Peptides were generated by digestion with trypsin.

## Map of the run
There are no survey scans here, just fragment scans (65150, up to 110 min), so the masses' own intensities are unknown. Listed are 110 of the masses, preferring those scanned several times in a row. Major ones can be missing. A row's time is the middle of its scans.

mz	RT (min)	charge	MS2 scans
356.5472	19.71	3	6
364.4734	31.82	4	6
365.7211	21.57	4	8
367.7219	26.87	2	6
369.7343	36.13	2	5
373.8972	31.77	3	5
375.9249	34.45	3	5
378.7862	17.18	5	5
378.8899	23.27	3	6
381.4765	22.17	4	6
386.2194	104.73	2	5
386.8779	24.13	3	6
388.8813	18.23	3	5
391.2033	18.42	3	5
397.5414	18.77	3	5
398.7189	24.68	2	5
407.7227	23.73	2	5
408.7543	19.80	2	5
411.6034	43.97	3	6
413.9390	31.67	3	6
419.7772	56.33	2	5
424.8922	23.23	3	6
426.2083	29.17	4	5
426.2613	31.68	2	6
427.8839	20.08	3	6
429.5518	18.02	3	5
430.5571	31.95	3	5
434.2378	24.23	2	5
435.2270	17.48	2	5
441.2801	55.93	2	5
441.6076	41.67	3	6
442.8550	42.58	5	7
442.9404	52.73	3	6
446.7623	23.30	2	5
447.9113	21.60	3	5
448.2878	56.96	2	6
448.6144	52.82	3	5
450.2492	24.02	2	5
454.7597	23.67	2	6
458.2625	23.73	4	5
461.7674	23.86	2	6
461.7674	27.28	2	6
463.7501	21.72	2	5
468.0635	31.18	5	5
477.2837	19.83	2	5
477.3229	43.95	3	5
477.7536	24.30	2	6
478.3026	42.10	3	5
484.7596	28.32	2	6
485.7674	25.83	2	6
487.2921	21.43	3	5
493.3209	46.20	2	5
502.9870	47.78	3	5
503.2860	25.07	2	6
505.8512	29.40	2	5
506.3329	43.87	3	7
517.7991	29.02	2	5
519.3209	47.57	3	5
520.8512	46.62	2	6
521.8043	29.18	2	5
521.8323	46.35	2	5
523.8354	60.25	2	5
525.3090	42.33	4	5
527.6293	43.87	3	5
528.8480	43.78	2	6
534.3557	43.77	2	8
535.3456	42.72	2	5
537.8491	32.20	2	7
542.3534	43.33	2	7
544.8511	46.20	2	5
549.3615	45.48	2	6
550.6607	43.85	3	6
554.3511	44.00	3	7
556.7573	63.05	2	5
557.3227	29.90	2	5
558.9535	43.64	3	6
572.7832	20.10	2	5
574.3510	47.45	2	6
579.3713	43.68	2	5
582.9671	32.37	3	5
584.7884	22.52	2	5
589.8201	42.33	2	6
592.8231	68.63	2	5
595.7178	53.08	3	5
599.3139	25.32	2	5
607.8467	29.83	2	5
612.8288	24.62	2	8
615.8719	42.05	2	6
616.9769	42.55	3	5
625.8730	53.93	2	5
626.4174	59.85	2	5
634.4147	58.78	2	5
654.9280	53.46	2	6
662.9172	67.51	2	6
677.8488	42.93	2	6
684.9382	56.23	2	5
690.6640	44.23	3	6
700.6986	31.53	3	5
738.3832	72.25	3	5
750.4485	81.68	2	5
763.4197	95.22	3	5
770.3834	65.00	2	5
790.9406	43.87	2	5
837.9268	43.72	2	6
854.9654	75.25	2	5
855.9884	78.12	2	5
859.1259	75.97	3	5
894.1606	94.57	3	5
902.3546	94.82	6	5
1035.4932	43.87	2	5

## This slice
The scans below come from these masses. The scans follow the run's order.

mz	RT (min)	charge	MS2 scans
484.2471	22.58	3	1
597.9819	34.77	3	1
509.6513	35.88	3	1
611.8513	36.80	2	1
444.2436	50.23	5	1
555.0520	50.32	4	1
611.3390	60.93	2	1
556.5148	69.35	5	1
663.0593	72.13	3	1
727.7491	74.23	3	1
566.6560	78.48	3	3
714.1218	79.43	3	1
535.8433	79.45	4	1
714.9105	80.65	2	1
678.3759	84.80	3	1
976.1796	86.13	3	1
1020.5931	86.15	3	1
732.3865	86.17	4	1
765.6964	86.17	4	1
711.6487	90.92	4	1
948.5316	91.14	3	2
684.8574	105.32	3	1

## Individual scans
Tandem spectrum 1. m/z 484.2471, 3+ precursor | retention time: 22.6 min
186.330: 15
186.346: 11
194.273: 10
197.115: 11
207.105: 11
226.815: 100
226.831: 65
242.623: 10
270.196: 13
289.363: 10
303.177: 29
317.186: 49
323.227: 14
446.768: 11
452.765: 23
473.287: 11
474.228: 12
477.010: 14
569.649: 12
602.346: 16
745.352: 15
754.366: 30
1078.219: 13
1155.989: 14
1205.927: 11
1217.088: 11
Likeliest peptide: not identified

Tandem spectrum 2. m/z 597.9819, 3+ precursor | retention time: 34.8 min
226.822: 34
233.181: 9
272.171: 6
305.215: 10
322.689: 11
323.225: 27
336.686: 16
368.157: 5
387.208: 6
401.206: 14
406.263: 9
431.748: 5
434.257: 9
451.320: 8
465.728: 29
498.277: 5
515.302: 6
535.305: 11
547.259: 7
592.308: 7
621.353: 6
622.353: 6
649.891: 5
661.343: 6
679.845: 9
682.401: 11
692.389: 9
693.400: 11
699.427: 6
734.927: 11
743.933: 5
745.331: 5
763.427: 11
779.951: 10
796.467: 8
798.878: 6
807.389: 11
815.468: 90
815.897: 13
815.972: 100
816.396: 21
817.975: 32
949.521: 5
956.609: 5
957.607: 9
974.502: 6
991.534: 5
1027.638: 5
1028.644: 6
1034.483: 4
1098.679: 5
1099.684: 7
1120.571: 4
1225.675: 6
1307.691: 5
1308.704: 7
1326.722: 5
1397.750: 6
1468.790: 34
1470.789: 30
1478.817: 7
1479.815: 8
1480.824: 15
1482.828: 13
Likeliest peptide: [+304.2071]-ETHEEYALSRPR, secure, 99%
Explained peaks: 272.171 = y2; 515.302 = y4; 699.427 = y6; 431.748 = y7++; 991.534 = y8; 1120.571 = y9; 679.845 = y11++; 434.257 = b1; 535.305 = b2; 336.686 = b3++; 401.206 = b4++; 465.728 = b5++; 547.259 = b6++; 498.277 = y4-NH3; 682.401 = y6-NH3; 974.502 = y8-NH3; 406.263 = a1; 592.308 = prec-NH3+++; 305.215 = whole tag

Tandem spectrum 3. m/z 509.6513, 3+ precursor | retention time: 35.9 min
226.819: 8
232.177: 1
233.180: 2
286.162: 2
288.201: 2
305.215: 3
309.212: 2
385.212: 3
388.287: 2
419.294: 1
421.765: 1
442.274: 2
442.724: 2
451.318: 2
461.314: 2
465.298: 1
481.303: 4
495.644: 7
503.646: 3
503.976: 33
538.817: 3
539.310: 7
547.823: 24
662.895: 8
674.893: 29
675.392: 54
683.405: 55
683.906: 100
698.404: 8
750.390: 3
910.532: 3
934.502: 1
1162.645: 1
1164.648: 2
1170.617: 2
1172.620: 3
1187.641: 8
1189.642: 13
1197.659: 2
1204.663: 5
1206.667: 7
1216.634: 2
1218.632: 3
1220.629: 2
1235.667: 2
Likeliest peptide: [+304.2071]-RRPQFSK[+304.2071], uncertain, 50% or another sequence or form, uncertain, 50%
Explained peaks: 451.318 = y1; 910.532 = y5; 461.314 = b1; 309.212 = b2++; 421.765 = b4++; 538.817 = b6++; 503.646 = prec-H2O+++; 503.976 = prec-NH3+++; 305.215 = whole tag

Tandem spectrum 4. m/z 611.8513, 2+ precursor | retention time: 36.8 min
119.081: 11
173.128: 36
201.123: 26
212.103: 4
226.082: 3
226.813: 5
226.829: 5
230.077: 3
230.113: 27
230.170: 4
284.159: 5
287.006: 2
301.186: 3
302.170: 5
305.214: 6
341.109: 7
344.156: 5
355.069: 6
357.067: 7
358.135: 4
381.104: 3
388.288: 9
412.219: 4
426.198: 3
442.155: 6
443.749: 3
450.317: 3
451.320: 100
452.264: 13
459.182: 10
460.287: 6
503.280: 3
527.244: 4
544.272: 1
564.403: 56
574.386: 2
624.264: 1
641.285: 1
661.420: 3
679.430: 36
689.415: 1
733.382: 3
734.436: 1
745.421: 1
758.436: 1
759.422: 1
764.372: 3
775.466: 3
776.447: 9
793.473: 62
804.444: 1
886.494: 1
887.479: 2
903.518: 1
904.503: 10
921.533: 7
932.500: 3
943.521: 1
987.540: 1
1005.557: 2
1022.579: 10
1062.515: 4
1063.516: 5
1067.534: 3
Likeliest peptide: TVTQNDLK[+304.2071], secure, 99%
Explained peaks: 451.320 = y1; 564.403 = y2; 679.430 = y3; 793.473 = y4; 921.533 = y5; 1022.579 = y6; 201.123 = b2; 302.170 = b3; 544.272 = b5; 661.420 = y3-H2O; 775.466 = y4-H2O; 776.447 = y4-NH3; 903.518 = y5-H2O; 904.503 = y5-NH3; 452.264 = y5-H2O++; 1005.557 = y6-NH3; 503.280 = y6-NH3++; 284.159 = b3-H2O; 412.219 = b4-H2O; 527.244 = b5-NH3; 641.285 = b6-H2O; 173.128 = a2; 212.103 = internal TQ-H2O; 230.077 = internal ND; 230.113 = internal TQ; 344.156 = internal TQN; 358.135 = internal QND; 459.182 = internal TQND; 305.214 = whole tag

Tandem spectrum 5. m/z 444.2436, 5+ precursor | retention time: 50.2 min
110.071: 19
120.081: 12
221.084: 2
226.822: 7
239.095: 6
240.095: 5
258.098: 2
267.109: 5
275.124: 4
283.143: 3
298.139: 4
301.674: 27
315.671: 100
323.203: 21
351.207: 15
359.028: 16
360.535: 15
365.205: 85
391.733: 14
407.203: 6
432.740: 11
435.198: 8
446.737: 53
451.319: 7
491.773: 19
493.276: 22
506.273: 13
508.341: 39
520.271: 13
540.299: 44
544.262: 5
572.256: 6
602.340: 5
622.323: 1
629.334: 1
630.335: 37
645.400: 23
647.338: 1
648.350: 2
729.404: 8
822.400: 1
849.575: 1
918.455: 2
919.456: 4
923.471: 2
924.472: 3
Likeliest peptide: [+304.2071]-MGHVYFVPAEHHGK[+304.2071], secure, 99%
Explained peaks: 451.319 = y1; 508.341 = y2; 645.400 = y3; 323.203 = y3++; 391.733 = y4++; 491.773 = y6++; 540.299 = y7++; 360.535 = y7+++; 493.276 = b2; 630.335 = b3; 315.671 = b3++; 729.404 = b4; 365.205 = b4++; 446.737 = b5++; 520.271 = b6++; 602.340 = a3; 267.109 = internal EH; 275.124 = internal HH; 298.139 = internal PAE; 435.198 = internal PAEH; 572.256 = internal PAEHH; 110.071 = immonium H; 120.081 = immonium F

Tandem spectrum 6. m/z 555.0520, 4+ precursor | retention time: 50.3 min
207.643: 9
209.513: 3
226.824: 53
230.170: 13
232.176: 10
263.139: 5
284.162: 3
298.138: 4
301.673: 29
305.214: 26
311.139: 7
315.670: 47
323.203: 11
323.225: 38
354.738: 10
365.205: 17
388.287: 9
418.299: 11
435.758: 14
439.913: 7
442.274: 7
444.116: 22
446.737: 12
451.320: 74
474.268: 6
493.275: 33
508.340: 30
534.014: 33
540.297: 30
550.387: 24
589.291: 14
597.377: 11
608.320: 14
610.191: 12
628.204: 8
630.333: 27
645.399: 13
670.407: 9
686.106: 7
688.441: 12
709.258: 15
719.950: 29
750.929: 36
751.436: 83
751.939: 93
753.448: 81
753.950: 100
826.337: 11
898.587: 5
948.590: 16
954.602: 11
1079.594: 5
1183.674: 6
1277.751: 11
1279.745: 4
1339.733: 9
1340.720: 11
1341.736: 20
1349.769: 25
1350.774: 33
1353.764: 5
The same neutral mass as scan 5, at another charge and at about the same time. Shared peaks include that scan's b3++, b4++, b5++, y1, y2, y3, y3++ and y7++.
Likeliest peptide: [+304.2071]-MGHVYFVPAEHHGK[+304.2071], secure, 99%
Explained peaks: 451.320 = y1; 508.340 = y2; 645.399 = y3; 323.203 = y3++; 1079.594 = y7; 540.297 = y7++; 493.275 = b2; 630.333 = b3; 315.670 = b3++; 365.205 = b4++; 446.737 = b5++; 298.138 = internal PAE; 305.214 = whole tag

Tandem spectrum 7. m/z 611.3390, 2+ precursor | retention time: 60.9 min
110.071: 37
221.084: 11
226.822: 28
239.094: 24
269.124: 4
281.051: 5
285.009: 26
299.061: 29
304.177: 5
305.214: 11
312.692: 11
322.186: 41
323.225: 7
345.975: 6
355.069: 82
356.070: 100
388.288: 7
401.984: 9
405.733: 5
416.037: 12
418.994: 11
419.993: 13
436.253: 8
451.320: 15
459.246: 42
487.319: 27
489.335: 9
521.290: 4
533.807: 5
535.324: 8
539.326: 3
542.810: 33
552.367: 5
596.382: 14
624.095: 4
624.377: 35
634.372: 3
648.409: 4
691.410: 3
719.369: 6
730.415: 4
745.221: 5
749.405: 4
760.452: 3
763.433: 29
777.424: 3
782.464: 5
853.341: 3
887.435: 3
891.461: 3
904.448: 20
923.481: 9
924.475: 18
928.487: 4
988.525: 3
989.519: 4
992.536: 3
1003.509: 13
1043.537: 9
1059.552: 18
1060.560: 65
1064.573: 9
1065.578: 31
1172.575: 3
Likeliest peptide: [+304.2071]-MVIDFRH, probable, 90%
Explained peaks: 459.246 = y3; 436.253 = b1; 535.324 = b2; 648.409 = b3; 763.433 = b4; 533.807 = b6++; 110.071 = immonium H; 305.214 = whole tag

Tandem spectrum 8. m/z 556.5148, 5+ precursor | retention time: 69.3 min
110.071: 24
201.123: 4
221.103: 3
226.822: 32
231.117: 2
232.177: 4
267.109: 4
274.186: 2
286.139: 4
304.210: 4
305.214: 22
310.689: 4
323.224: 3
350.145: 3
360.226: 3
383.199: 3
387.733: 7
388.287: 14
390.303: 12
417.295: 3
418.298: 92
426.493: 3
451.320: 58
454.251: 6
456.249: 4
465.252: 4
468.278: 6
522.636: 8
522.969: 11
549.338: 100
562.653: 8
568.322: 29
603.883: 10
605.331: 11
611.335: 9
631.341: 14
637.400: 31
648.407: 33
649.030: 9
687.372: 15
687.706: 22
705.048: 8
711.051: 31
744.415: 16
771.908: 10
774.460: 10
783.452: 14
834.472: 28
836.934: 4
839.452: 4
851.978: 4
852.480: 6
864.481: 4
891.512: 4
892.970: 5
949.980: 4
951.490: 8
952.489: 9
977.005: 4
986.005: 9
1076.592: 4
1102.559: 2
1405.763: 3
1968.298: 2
Likeliest peptide: [+304.2071]-LMVADLEHTEEK[+304.2071]HWK[+304.2071], secure, 99%
Explained peaks: 451.320 = y1; 637.400 = y2; 774.460 = y3; 387.733 = y3++; 603.883 = y4++; 783.452 = y7++; 522.636 = y7+++; 851.978 = y8++; 568.322 = y8+++; 611.335 = y9+++; 649.030 = y10+++; 687.372 = y11+++; 711.051 = y12+++; 418.298 = b1; 549.338 = b2; 648.407 = b3; 834.472 = b5; 1076.592 = b7; 310.689 = y2-NH3++; 390.303 = a1; 231.117 = internal MV; 267.109 = internal EH; 286.139 = internal VAD; 110.071 = immonium H; 305.214 = whole tag; 522.969 = y7+++ 13C; 687.706 = y11+++ 13C; 852.480 = y8++ 13C

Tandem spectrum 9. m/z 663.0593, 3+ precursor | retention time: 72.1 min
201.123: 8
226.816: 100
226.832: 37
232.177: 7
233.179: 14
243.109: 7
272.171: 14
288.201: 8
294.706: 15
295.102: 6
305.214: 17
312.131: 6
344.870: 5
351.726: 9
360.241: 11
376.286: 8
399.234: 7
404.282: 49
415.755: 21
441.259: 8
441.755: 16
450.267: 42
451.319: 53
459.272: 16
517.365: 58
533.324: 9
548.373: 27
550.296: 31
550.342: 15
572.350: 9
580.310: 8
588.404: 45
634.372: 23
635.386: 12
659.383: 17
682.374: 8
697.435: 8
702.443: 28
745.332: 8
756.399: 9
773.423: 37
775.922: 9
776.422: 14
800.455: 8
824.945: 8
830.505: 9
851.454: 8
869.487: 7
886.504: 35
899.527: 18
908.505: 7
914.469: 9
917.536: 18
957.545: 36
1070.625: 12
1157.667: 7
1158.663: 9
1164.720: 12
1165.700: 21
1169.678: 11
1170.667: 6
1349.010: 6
Likeliest peptide: [+304.2071]-VLANQSLALNSGVQIR, secure, 99%
Explained peaks: 288.201 = y2; 572.350 = y5; 659.383 = y6; 773.423 = y7; 886.504 = y8; 957.545 = y9; 1070.625 = y10; 1157.667 = y11; 404.282 = b1; 517.365 = b2; 588.404 = b3; 702.443 = b4; 830.505 = b5; 917.536 = b6; 399.234 = y3-NH3; 756.399 = y7-NH3; 869.487 = y8-NH3; 899.527 = b6-H2O; 376.286 = a1; 305.214 = whole tag; 1158.663 = y11 13C

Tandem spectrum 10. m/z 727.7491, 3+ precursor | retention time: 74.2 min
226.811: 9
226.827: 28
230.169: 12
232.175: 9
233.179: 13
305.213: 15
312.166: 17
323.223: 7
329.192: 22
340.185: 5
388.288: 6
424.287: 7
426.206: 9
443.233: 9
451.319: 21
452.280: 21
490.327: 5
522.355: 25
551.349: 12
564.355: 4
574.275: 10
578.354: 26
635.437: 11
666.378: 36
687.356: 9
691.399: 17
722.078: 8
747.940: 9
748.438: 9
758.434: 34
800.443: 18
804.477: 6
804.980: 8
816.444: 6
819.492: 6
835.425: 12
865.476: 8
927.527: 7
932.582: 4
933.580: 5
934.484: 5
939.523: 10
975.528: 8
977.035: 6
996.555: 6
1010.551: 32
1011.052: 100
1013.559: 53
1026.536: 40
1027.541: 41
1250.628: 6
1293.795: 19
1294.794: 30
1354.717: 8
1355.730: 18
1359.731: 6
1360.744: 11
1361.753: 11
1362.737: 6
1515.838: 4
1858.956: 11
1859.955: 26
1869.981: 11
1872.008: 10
Likeliest peptide: [+304.2071]-FVDGK[+304.2071]PELLMNPGR, secure, 99%
Explained peaks: 329.192 = y3; 443.233 = y4; 574.275 = y5; 687.356 = y6; 800.443 = y7; 1026.536 = y9; 1515.838 = y11; 758.434 = y11++; 865.476 = y13++; 452.280 = b1; 551.349 = b2; 666.378 = b3; 578.354 = b5++; 691.399 = b7++; 747.940 = b8++; 804.477 = b9++; 312.166 = y3-NH3; 426.206 = y4-NH3; 424.287 = a1; 722.078 = prec-NH3+++; 340.185 = internal PEL; 305.213 = whole tag; 748.438 = b8++ 13C; 804.980 = b9++ 13C; 1027.541 = y9 13C

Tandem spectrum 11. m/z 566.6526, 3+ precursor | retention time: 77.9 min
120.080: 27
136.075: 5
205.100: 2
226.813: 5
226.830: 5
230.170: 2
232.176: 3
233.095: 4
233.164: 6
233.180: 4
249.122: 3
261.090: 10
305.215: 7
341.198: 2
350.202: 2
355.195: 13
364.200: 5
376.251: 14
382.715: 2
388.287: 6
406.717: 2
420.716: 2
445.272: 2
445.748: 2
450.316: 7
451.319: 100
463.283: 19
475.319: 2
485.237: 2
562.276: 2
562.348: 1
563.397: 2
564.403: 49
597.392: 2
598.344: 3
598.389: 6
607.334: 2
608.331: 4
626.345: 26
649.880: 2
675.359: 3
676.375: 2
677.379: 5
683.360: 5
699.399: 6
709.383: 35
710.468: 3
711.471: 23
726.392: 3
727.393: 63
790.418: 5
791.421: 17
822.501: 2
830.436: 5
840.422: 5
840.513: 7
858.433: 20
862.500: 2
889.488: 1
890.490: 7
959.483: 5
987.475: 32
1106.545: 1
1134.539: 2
Likeliest peptide: [+304.2071]-ASYTMEFLK[+304.2071], secure, 99%
Explained peaks: 451.319 = y1; 564.403 = y2; 711.471 = y3; 840.513 = y4; 376.251 = b1; 463.283 = b2; 626.345 = b3; 727.393 = b4; 858.433 = b5; 987.475 = b6; 1134.539 = b7; 822.501 = y4-H2O; 445.272 = b2-H2O; 608.331 = b3-H2O; 709.383 = b4-H2O; 840.422 = b5-H2O; 598.344 = a3; 699.399 = a4; 830.436 = a5; 959.483 = a6; 1106.545 = a7; 205.100 = internal TM-CO; 233.095 = internal TM; 261.090 = internal ME; 120.080 = immonium F; 136.075 = immonium Y; 305.215 = whole tag

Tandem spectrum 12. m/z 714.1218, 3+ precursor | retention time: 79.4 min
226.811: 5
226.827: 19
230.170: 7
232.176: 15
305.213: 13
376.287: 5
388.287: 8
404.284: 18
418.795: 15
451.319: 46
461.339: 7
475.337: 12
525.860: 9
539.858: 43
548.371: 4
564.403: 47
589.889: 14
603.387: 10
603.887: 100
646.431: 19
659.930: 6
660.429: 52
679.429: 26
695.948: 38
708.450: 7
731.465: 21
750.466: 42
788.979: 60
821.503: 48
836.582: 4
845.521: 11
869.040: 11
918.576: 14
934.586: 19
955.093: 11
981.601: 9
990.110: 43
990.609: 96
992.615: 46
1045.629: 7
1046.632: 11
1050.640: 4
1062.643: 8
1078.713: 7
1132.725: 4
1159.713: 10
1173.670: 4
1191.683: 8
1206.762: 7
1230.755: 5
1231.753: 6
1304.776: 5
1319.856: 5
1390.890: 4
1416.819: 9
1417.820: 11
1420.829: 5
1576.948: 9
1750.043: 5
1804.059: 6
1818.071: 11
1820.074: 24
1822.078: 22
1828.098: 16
Likeliest peptide: [+304.2071]-VK[+304.2071]LEQIAADIK[+304.2071], secure, 99%
Explained peaks: 451.319 = y1; 564.403 = y2; 679.429 = y3; 750.466 = y4; 821.503 = y5; 934.586 = y6; 1062.643 = y7; 1191.683 = y8; 1304.776 = y9; 869.040 = y10++; 404.284 = b1; 836.582 = b2; 418.795 = b2++; 475.337 = b3++; 1078.713 = b4; 539.858 = b4++; 1206.762 = b5; 603.887 = b5++; 1319.856 = b6; 660.429 = b6++; 1390.890 = b7; 695.948 = b7++; 731.465 = b8++; 1576.948 = b9; 788.979 = b9++; 845.521 = b10++; 1173.670 = y8-H2O; 376.287 = a1; 708.450 = prec-NH3+++; 305.213 = whole tag

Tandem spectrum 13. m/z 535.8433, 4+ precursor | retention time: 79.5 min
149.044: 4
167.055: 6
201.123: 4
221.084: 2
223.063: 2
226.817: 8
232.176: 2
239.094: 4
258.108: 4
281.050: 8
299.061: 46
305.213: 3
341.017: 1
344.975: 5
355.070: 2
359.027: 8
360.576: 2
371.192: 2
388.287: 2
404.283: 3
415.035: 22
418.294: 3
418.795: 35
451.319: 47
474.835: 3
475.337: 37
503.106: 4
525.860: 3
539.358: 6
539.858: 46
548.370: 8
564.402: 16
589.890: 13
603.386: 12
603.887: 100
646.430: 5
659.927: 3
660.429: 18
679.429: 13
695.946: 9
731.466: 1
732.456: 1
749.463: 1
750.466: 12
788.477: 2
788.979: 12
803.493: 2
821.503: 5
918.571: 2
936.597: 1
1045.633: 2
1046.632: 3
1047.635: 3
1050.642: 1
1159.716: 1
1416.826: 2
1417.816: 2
Same neutral mass as scan 12, at another charge and at about the same time. Shared peaks include scan 12's b7++, b8++, b9++, y1, y2, y3, y4 and y5.
Likeliest peptide: [+304.2071]-VK[+304.2071]LEQIAADIK[+304.2071], secure, 99%
Explained peaks: 451.319 = y1; 564.402 = y2; 679.429 = y3; 750.466 = y4; 821.503 = y5; 404.283 = b1; 418.795 = b2++; 475.337 = b3++; 539.858 = b4++; 603.887 = b5++; 660.429 = b6++; 695.946 = b7++; 731.466 = b8++; 788.979 = b9++; 732.456 = y4-H2O; 803.493 = y5-H2O; 258.108 = internal EQ; 371.192 = internal LEQ; 305.213 = whole tag

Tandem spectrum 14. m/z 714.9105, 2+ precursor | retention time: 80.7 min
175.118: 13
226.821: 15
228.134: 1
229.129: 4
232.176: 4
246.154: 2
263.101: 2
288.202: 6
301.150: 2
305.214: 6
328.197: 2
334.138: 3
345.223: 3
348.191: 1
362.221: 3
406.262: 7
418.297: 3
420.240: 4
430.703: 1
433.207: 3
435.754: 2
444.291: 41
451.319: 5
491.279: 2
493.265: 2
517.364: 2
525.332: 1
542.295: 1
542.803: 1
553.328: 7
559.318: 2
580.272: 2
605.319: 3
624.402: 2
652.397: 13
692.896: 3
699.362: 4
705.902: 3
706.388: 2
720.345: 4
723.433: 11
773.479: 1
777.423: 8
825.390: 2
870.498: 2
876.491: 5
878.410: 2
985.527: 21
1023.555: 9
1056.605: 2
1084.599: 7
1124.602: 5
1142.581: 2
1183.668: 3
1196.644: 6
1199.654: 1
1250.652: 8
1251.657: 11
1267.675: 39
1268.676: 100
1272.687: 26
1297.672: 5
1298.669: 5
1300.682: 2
Likeliest peptide: [+304.2071]-TFVAFDVVAR, secure, 99%
Explained peaks: 175.118 = y1; 246.154 = y2; 345.223 = y3; 444.291 = y4; 559.318 = y5; 706.388 = y6; 777.423 = y7; 876.491 = y8; 1023.555 = y9; 406.262 = b1; 553.328 = b2; 652.397 = b3; 723.433 = b4; 870.498 = b5; 985.527 = b6; 1084.599 = b7; 1183.668 = b8; 229.129 = y2-NH3; 328.197 = y3-NH3; 542.295 = y5-NH3; 525.332 = a2; 624.402 = a3; 1056.605 = a7; 705.902 = prec-H2O++; 334.138 = internal AFD; 433.207 = internal VAFD; 305.214 = whole tag

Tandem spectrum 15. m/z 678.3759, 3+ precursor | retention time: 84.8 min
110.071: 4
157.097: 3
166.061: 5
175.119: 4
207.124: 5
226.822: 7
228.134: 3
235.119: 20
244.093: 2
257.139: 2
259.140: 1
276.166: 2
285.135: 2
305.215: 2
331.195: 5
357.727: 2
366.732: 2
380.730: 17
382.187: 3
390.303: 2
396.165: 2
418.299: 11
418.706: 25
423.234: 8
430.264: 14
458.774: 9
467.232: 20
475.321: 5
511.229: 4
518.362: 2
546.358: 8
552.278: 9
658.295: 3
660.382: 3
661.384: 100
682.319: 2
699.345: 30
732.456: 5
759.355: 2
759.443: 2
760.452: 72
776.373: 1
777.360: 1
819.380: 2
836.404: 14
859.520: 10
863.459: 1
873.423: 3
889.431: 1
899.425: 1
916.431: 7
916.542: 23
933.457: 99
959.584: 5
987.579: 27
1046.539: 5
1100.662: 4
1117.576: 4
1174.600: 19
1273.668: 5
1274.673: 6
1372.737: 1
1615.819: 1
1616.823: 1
Likeliest peptide: [+304.2071]-LGADVVGAIPHFEFTR, secure, 99%
Explained peaks: 175.119 = y1; 276.166 = y2; 423.234 = y3; 552.278 = y4; 699.345 = y5; 836.404 = y6; 418.706 = y6++; 933.457 = y7; 467.232 = y7++; 1046.539 = y8; 1117.576 = y9; 1174.600 = y10; 1273.668 = y11; 1372.737 = y12; 1615.819 = y15; 418.299 = b1; 475.321 = b2; 546.358 = b3; 661.384 = b4; 760.452 = b5; 859.520 = b6; 916.542 = b7; 987.579 = b8; 1100.662 = b9; 259.140 = y2-NH3; 682.319 = y5-NH3; 819.380 = y6-NH3; 916.431 = y7-NH3; 390.303 = a1; 518.362 = a3; 732.456 = a5; 959.584 = a8; 157.097 = internal VG; 207.124 = internal PH-CO; 228.134 = internal VGA; 235.119 = internal PH; 244.093 = internal GAD; 257.139 = internal HF-CO; 285.135 = internal HF; 382.187 = internal PHF; 511.229 = internal PHFE; 658.295 = internal PHFEF; 110.071 = immonium H; 305.215 = whole tag; 1274.673 = y11 13C; 1616.823 = y15 13C

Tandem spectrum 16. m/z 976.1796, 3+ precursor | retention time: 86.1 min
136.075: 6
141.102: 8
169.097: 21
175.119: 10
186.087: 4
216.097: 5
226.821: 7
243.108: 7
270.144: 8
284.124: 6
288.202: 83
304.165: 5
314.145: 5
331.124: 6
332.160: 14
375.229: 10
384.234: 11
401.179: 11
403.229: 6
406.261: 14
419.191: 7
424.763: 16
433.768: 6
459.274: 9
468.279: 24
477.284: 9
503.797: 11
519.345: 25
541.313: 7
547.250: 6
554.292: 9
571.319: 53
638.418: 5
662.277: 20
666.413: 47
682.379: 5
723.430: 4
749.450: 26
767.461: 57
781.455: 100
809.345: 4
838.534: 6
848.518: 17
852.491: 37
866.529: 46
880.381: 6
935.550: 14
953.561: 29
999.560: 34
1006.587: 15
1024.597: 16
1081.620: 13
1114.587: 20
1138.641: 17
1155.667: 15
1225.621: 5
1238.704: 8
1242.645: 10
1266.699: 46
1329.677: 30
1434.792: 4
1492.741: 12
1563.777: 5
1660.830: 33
Likeliest peptide: [+304.2071]-TLFTVSAGGQPAYSQDFAPLPADIR, secure, 99%
Explained peaks: 175.119 = y1; 288.202 = y2; 403.229 = y3; 571.319 = y5; 781.455 = y7; 852.491 = y8; 999.560 = y9; 1114.587 = y10; 1242.645 = y11; 1329.677 = y12; 1492.741 = y13; 1563.777 = y14; 1660.830 = y15; 406.261 = b1; 519.345 = b2; 666.413 = b3; 767.461 = b4; 866.529 = b5; 953.561 = b6; 1024.597 = b7; 1081.620 = b8; 1138.641 = b9; 1266.699 = b10; 1434.792 = b12; 554.292 = y5-NH3; 1225.621 = y11-NH3; 749.450 = b4-H2O; 848.518 = b5-H2O; 935.550 = b6-H2O; 1006.587 = b7-H2O; 638.418 = a3; 838.534 = a5; 1238.704 = a10; 141.102 = internal PA-CO; 169.097 = internal PA; 186.087 = internal GQ; 216.097 = internal SQ; 243.108 = internal GGQ; 284.124 = internal PAD; 314.145 = internal AGGQ; 331.124 = internal SQD; 332.160 = internal PAY; 419.191 = internal PAYS; 547.250 = internal PAYSQ; 662.277 = internal PAYSQD; 136.075 = immonium Y

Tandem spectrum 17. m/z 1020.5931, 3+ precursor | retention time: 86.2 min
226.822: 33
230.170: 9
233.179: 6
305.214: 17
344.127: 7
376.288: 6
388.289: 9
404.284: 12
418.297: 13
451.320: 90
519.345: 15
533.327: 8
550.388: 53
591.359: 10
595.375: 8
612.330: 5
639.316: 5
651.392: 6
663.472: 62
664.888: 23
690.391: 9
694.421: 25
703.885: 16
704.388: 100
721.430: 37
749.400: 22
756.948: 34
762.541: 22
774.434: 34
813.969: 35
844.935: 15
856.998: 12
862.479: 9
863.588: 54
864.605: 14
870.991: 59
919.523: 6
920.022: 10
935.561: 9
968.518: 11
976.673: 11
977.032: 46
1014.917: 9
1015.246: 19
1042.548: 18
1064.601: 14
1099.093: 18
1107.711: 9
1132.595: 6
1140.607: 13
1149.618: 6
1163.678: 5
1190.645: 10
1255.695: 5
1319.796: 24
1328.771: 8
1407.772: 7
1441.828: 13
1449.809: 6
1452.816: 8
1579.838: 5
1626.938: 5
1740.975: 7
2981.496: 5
Likeliest peptide: [+304.2071]-VETDK[+304.2071]FLANNPDMITVLVK[+304.2071], secure, 99%
Explained peaks: 451.320 = y1; 550.388 = y2; 663.472 = y3; 762.541 = y4; 863.588 = y5; 976.673 = y6; 1107.711 = y7; 1319.796 = y9; 404.284 = b1; 533.327 = b2; 749.400 = b4; 591.359 = b5++; 1328.771 = b6; 664.888 = b6++; 721.430 = b7++; 756.948 = b8++; 1626.938 = b9; 813.969 = b9++; 1740.975 = b10; 870.991 = b10++; 919.523 = b11++; 977.032 = b12++; 1042.548 = b13++; 1099.093 = b14++; 1149.618 = b15++; 1255.695 = b17++; 651.392 = y9-H2O++; 862.479 = b10-NH3++; 968.518 = b12-NH3++; 1140.607 = b15-H2O++; 1190.645 = b16-NH3++; 376.288 = a1; 1014.917 = prec-NH3+++; 344.127 = internal PDM; 305.214 = whole tag; 920.022 = b11++ 13C; 1015.246 = prec-NH3+++ 13C

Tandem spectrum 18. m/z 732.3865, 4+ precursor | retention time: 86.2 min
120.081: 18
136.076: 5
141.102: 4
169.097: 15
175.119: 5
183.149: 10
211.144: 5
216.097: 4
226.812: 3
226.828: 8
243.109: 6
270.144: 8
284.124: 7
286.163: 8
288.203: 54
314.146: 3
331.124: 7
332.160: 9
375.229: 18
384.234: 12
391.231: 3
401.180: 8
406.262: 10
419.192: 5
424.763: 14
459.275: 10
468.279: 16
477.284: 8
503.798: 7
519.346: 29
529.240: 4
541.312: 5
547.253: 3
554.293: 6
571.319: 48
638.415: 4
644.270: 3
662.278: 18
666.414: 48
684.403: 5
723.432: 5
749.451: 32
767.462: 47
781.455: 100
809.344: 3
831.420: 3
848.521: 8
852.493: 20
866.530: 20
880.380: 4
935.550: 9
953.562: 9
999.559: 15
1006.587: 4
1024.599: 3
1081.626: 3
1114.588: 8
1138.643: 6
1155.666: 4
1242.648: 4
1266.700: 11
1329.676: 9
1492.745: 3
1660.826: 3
The same neutral mass as scan 16, at another charge and at about the same time. Recurring here: scan 16's y7, y8, y9, y10, y11, y12, y13 and y15.
Likeliest peptide: [+304.2071]-TLFTVSAGGQPAYSQDFAPLPADIR, secure, 99%
Explained peaks: 175.119 = y1; 288.203 = y2; 571.319 = y5; 286.163 = y5++; 684.403 = y6; 781.455 = y7; 391.231 = y7++; 852.493 = y8; 999.559 = y9; 1114.588 = y10; 1242.648 = y11; 1329.676 = y12; 1492.745 = y13; 1660.826 = y15; 406.262 = b1; 519.346 = b2; 666.414 = b3; 767.462 = b4; 866.530 = b5; 953.562 = b6; 1024.599 = b7; 1081.626 = b8; 1138.643 = b9; 1266.700 = b10; 554.293 = y5-NH3; 749.451 = b4-H2O; 848.521 = b5-H2O; 935.550 = b6-H2O; 1006.587 = b7-H2O; 638.415 = a3; 141.102 = internal PA-CO; 169.097 = internal PA; 183.149 = internal PL-CO; 211.144 = internal PL; 216.097 = internal SQ; 243.109 = internal GGQ; 284.124 = internal PAD; 314.146 = internal AGGQ; 331.124 = internal SQD; 332.160 = internal PAY; 419.192 = internal PAYS; 547.253 = internal PAYSQ; 662.278 = internal PAYSQD; 120.081 = immonium F; 136.076 = immonium Y

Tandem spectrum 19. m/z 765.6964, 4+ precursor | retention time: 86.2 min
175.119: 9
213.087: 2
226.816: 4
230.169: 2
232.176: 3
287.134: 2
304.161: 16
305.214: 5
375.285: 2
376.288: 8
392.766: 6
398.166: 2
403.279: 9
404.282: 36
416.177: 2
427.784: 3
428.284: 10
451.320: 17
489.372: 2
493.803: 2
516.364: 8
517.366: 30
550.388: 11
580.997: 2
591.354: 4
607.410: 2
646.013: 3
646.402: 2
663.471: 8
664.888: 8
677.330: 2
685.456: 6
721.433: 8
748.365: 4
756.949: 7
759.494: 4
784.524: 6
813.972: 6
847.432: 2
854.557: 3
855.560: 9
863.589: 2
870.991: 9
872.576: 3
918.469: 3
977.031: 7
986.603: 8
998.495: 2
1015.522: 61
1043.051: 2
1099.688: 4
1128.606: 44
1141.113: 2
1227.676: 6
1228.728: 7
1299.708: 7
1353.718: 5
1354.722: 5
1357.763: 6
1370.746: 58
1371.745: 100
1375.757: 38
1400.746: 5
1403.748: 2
Same neutral mass as scan 17, at another charge and at about the same time. Recurring here: scan 17's b8++, b9++, b10++, b12++, y1, y2, y3 and y5.
Likeliest peptide: [+304.2071]-VETDK[+304.2071]FLANNPDMITVLVK[+304.2071], secure, 99%
Explained peaks: 451.320 = y1; 550.388 = y2; 663.471 = y3; 863.589 = y5; 404.282 = b1; 591.354 = b5++; 664.888 = b6++; 721.433 = b7++; 756.949 = b8++; 813.972 = b9++; 870.991 = b10++; 977.031 = b12++; 1141.113 = b15-NH3++; 376.288 = a1; 305.214 = whole tag
Likely co-fragmented peptide: [+304.2071]-VLPAVAMLEER (2+), giving 175.119 = y1; 304.161 = y2; 517.366 = b2; 677.330 = y5; 685.456 = b4; 748.365 = y6; 784.524 = b5; 847.432 = y7; 855.560 = b6; 918.469 = y8; 986.603 = b7; 1015.522 = y9; 1099.688 = b8; 1128.606 = y10; 1228.728 = b9; 1357.763 = b10

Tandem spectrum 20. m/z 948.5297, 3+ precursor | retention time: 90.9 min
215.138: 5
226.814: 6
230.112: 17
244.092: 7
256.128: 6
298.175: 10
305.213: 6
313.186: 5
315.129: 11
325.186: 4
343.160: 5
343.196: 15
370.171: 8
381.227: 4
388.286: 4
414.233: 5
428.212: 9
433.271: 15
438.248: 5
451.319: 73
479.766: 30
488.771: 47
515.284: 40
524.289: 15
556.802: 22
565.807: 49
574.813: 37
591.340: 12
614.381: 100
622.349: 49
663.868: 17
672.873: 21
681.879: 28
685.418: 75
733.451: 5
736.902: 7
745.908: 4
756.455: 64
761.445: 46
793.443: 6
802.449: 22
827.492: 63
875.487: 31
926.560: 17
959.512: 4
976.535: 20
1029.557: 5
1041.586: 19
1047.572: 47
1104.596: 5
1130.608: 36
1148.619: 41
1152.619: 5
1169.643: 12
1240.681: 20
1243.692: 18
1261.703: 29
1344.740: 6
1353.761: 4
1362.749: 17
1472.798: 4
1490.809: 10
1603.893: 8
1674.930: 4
Likeliest peptide: [+304.2071]-QGTGINTATITQIAQDVAAAYK[+304.2071], secure, 99%
Explained peaks: 451.319 = y1; 614.381 = y2; 685.418 = y3; 756.455 = y4; 827.492 = y5; 926.560 = y6; 1041.586 = y7; 1169.643 = y8; 1240.681 = y9; 1353.761 = y10; 433.271 = b1; 591.340 = b3; 761.445 = b5; 875.487 = b6; 976.535 = b7; 1047.572 = b8; 1148.619 = b9; 1261.703 = b10; 1362.749 = b11; 1490.809 = b12; 1603.893 = b13; 1674.930 = b14; 1152.619 = y8-NH3; 959.512 = b7-NH3; 1029.557 = b8-H2O; 1130.608 = b9-H2O; 1243.692 = b10-H2O; 1344.740 = b11-H2O; 1472.798 = b12-H2O; 733.451 = a5; 215.138 = internal TI; 230.112 = internal TQ; 244.092 = internal QD; 313.186 = internal QIA; 315.129 = internal AQD; 325.186 = internal ITQ-H2O; 343.160 = internal QDV; 343.196 = internal ITQ; 414.233 = internal TQIA; 428.212 = internal IAQD; 305.213 = whole tag

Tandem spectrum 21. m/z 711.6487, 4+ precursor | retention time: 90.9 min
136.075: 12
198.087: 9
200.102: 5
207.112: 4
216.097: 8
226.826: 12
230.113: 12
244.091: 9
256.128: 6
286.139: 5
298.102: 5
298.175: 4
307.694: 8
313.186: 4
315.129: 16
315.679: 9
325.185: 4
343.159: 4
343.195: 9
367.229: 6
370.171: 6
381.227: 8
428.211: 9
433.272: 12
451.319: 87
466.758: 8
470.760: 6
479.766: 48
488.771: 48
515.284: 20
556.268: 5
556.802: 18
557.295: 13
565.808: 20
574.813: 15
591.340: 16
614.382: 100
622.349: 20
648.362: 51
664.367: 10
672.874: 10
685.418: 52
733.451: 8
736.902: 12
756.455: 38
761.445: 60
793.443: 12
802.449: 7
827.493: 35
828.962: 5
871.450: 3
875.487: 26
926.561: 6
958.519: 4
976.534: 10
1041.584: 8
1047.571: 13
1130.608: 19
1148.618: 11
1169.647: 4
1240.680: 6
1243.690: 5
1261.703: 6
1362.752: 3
Same neutral mass as scan 20, in a different charge state and at about the same time. The peaks in common include that scan's y2, y3, y4, y5, y6, y7, y8 and y9.
Likeliest peptide: [+304.2071]-QGTGINTATITQIAQDVAAAYK[+304.2071], secure, 99%
Explained peaks: 451.319 = y1; 614.382 = y2; 307.694 = y2++; 685.418 = y3; 756.455 = y4; 827.493 = y5; 926.561 = y6; 1041.584 = y7; 1169.647 = y8; 1240.680 = y9; 433.272 = b1; 591.340 = b3; 648.362 = b4; 761.445 = b5; 875.487 = b6; 976.534 = b7; 1047.571 = b8; 1148.618 = b9; 1261.703 = b10; 1362.752 = b11; 958.519 = b7-H2O; 1130.608 = b9-H2O; 1243.690 = b10-H2O; 733.451 = a5; 198.087 = internal NT-H2O; 200.102 = internal AQ; 216.097 = internal NT; 230.113 = internal TQ; 244.091 = internal QD; 286.139 = internal DVA; 313.186 = internal QIA; 315.129 = internal AQD; 325.185 = internal ITQ-H2O; 343.159 = internal QDV; 343.195 = internal ITQ; 428.211 = internal IAQD; 136.075 = immonium Y

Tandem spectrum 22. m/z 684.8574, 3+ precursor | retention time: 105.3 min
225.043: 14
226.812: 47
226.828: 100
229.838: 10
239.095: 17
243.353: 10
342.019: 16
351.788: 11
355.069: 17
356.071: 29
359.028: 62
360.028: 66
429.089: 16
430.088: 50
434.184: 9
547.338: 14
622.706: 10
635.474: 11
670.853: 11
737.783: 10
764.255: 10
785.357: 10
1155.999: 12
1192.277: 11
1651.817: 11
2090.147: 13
Likeliest peptide: none found

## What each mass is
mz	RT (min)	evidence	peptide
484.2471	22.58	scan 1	unknown
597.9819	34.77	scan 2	[+304.2071]-ETHEEYALSRPR
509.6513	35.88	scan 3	[+304.2071]-RRPQFSK[+304.2071] (only a guess)
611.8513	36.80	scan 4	TVTQNDLK[+304.2071]
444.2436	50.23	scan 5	[+304.2071]-MGHVYFVPAEHHGK[+304.2071]
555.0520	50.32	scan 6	[+304.2071]-MGHVYFVPAEHHGK[+304.2071]
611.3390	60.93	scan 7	[+304.2071]-MVIDFRH
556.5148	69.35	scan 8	[+304.2071]-LMVADLEHTEEK[+304.2071]HWK[+304.2071]
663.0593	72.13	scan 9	[+304.2071]-VLANQSLALNSGVQIR
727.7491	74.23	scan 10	[+304.2071]-FVDGK[+304.2071]PELLMNPGR
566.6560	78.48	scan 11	[+304.2071]-ASYTMEFLK[+304.2071]
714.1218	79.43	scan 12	[+304.2071]-VK[+304.2071]LEQIAADIK[+304.2071]
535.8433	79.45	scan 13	[+304.2071]-VK[+304.2071]LEQIAADIK[+304.2071]
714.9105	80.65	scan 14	[+304.2071]-TFVAFDVVAR
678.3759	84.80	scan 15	[+304.2071]-LGADVVGAIPHFEFTR
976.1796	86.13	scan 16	[+304.2071]-TLFTVSAGGQPAYSQDFAPLPADIR
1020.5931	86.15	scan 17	[+304.2071]-VETDK[+304.2071]FLANNPDMITVLVK[+304.2071]
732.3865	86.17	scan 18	[+304.2071]-TLFTVSAGGQPAYSQDFAPLPADIR
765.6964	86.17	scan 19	[+304.2071]-VETDK[+304.2071]FLANNPDMITVLVK[+304.2071]
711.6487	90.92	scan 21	[+304.2071]-QGTGINTATITQIAQDVAAAYK[+304.2071]
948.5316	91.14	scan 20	[+304.2071]-QGTGINTATITQIAQDVAAAYK[+304.2071]
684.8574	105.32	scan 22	unknown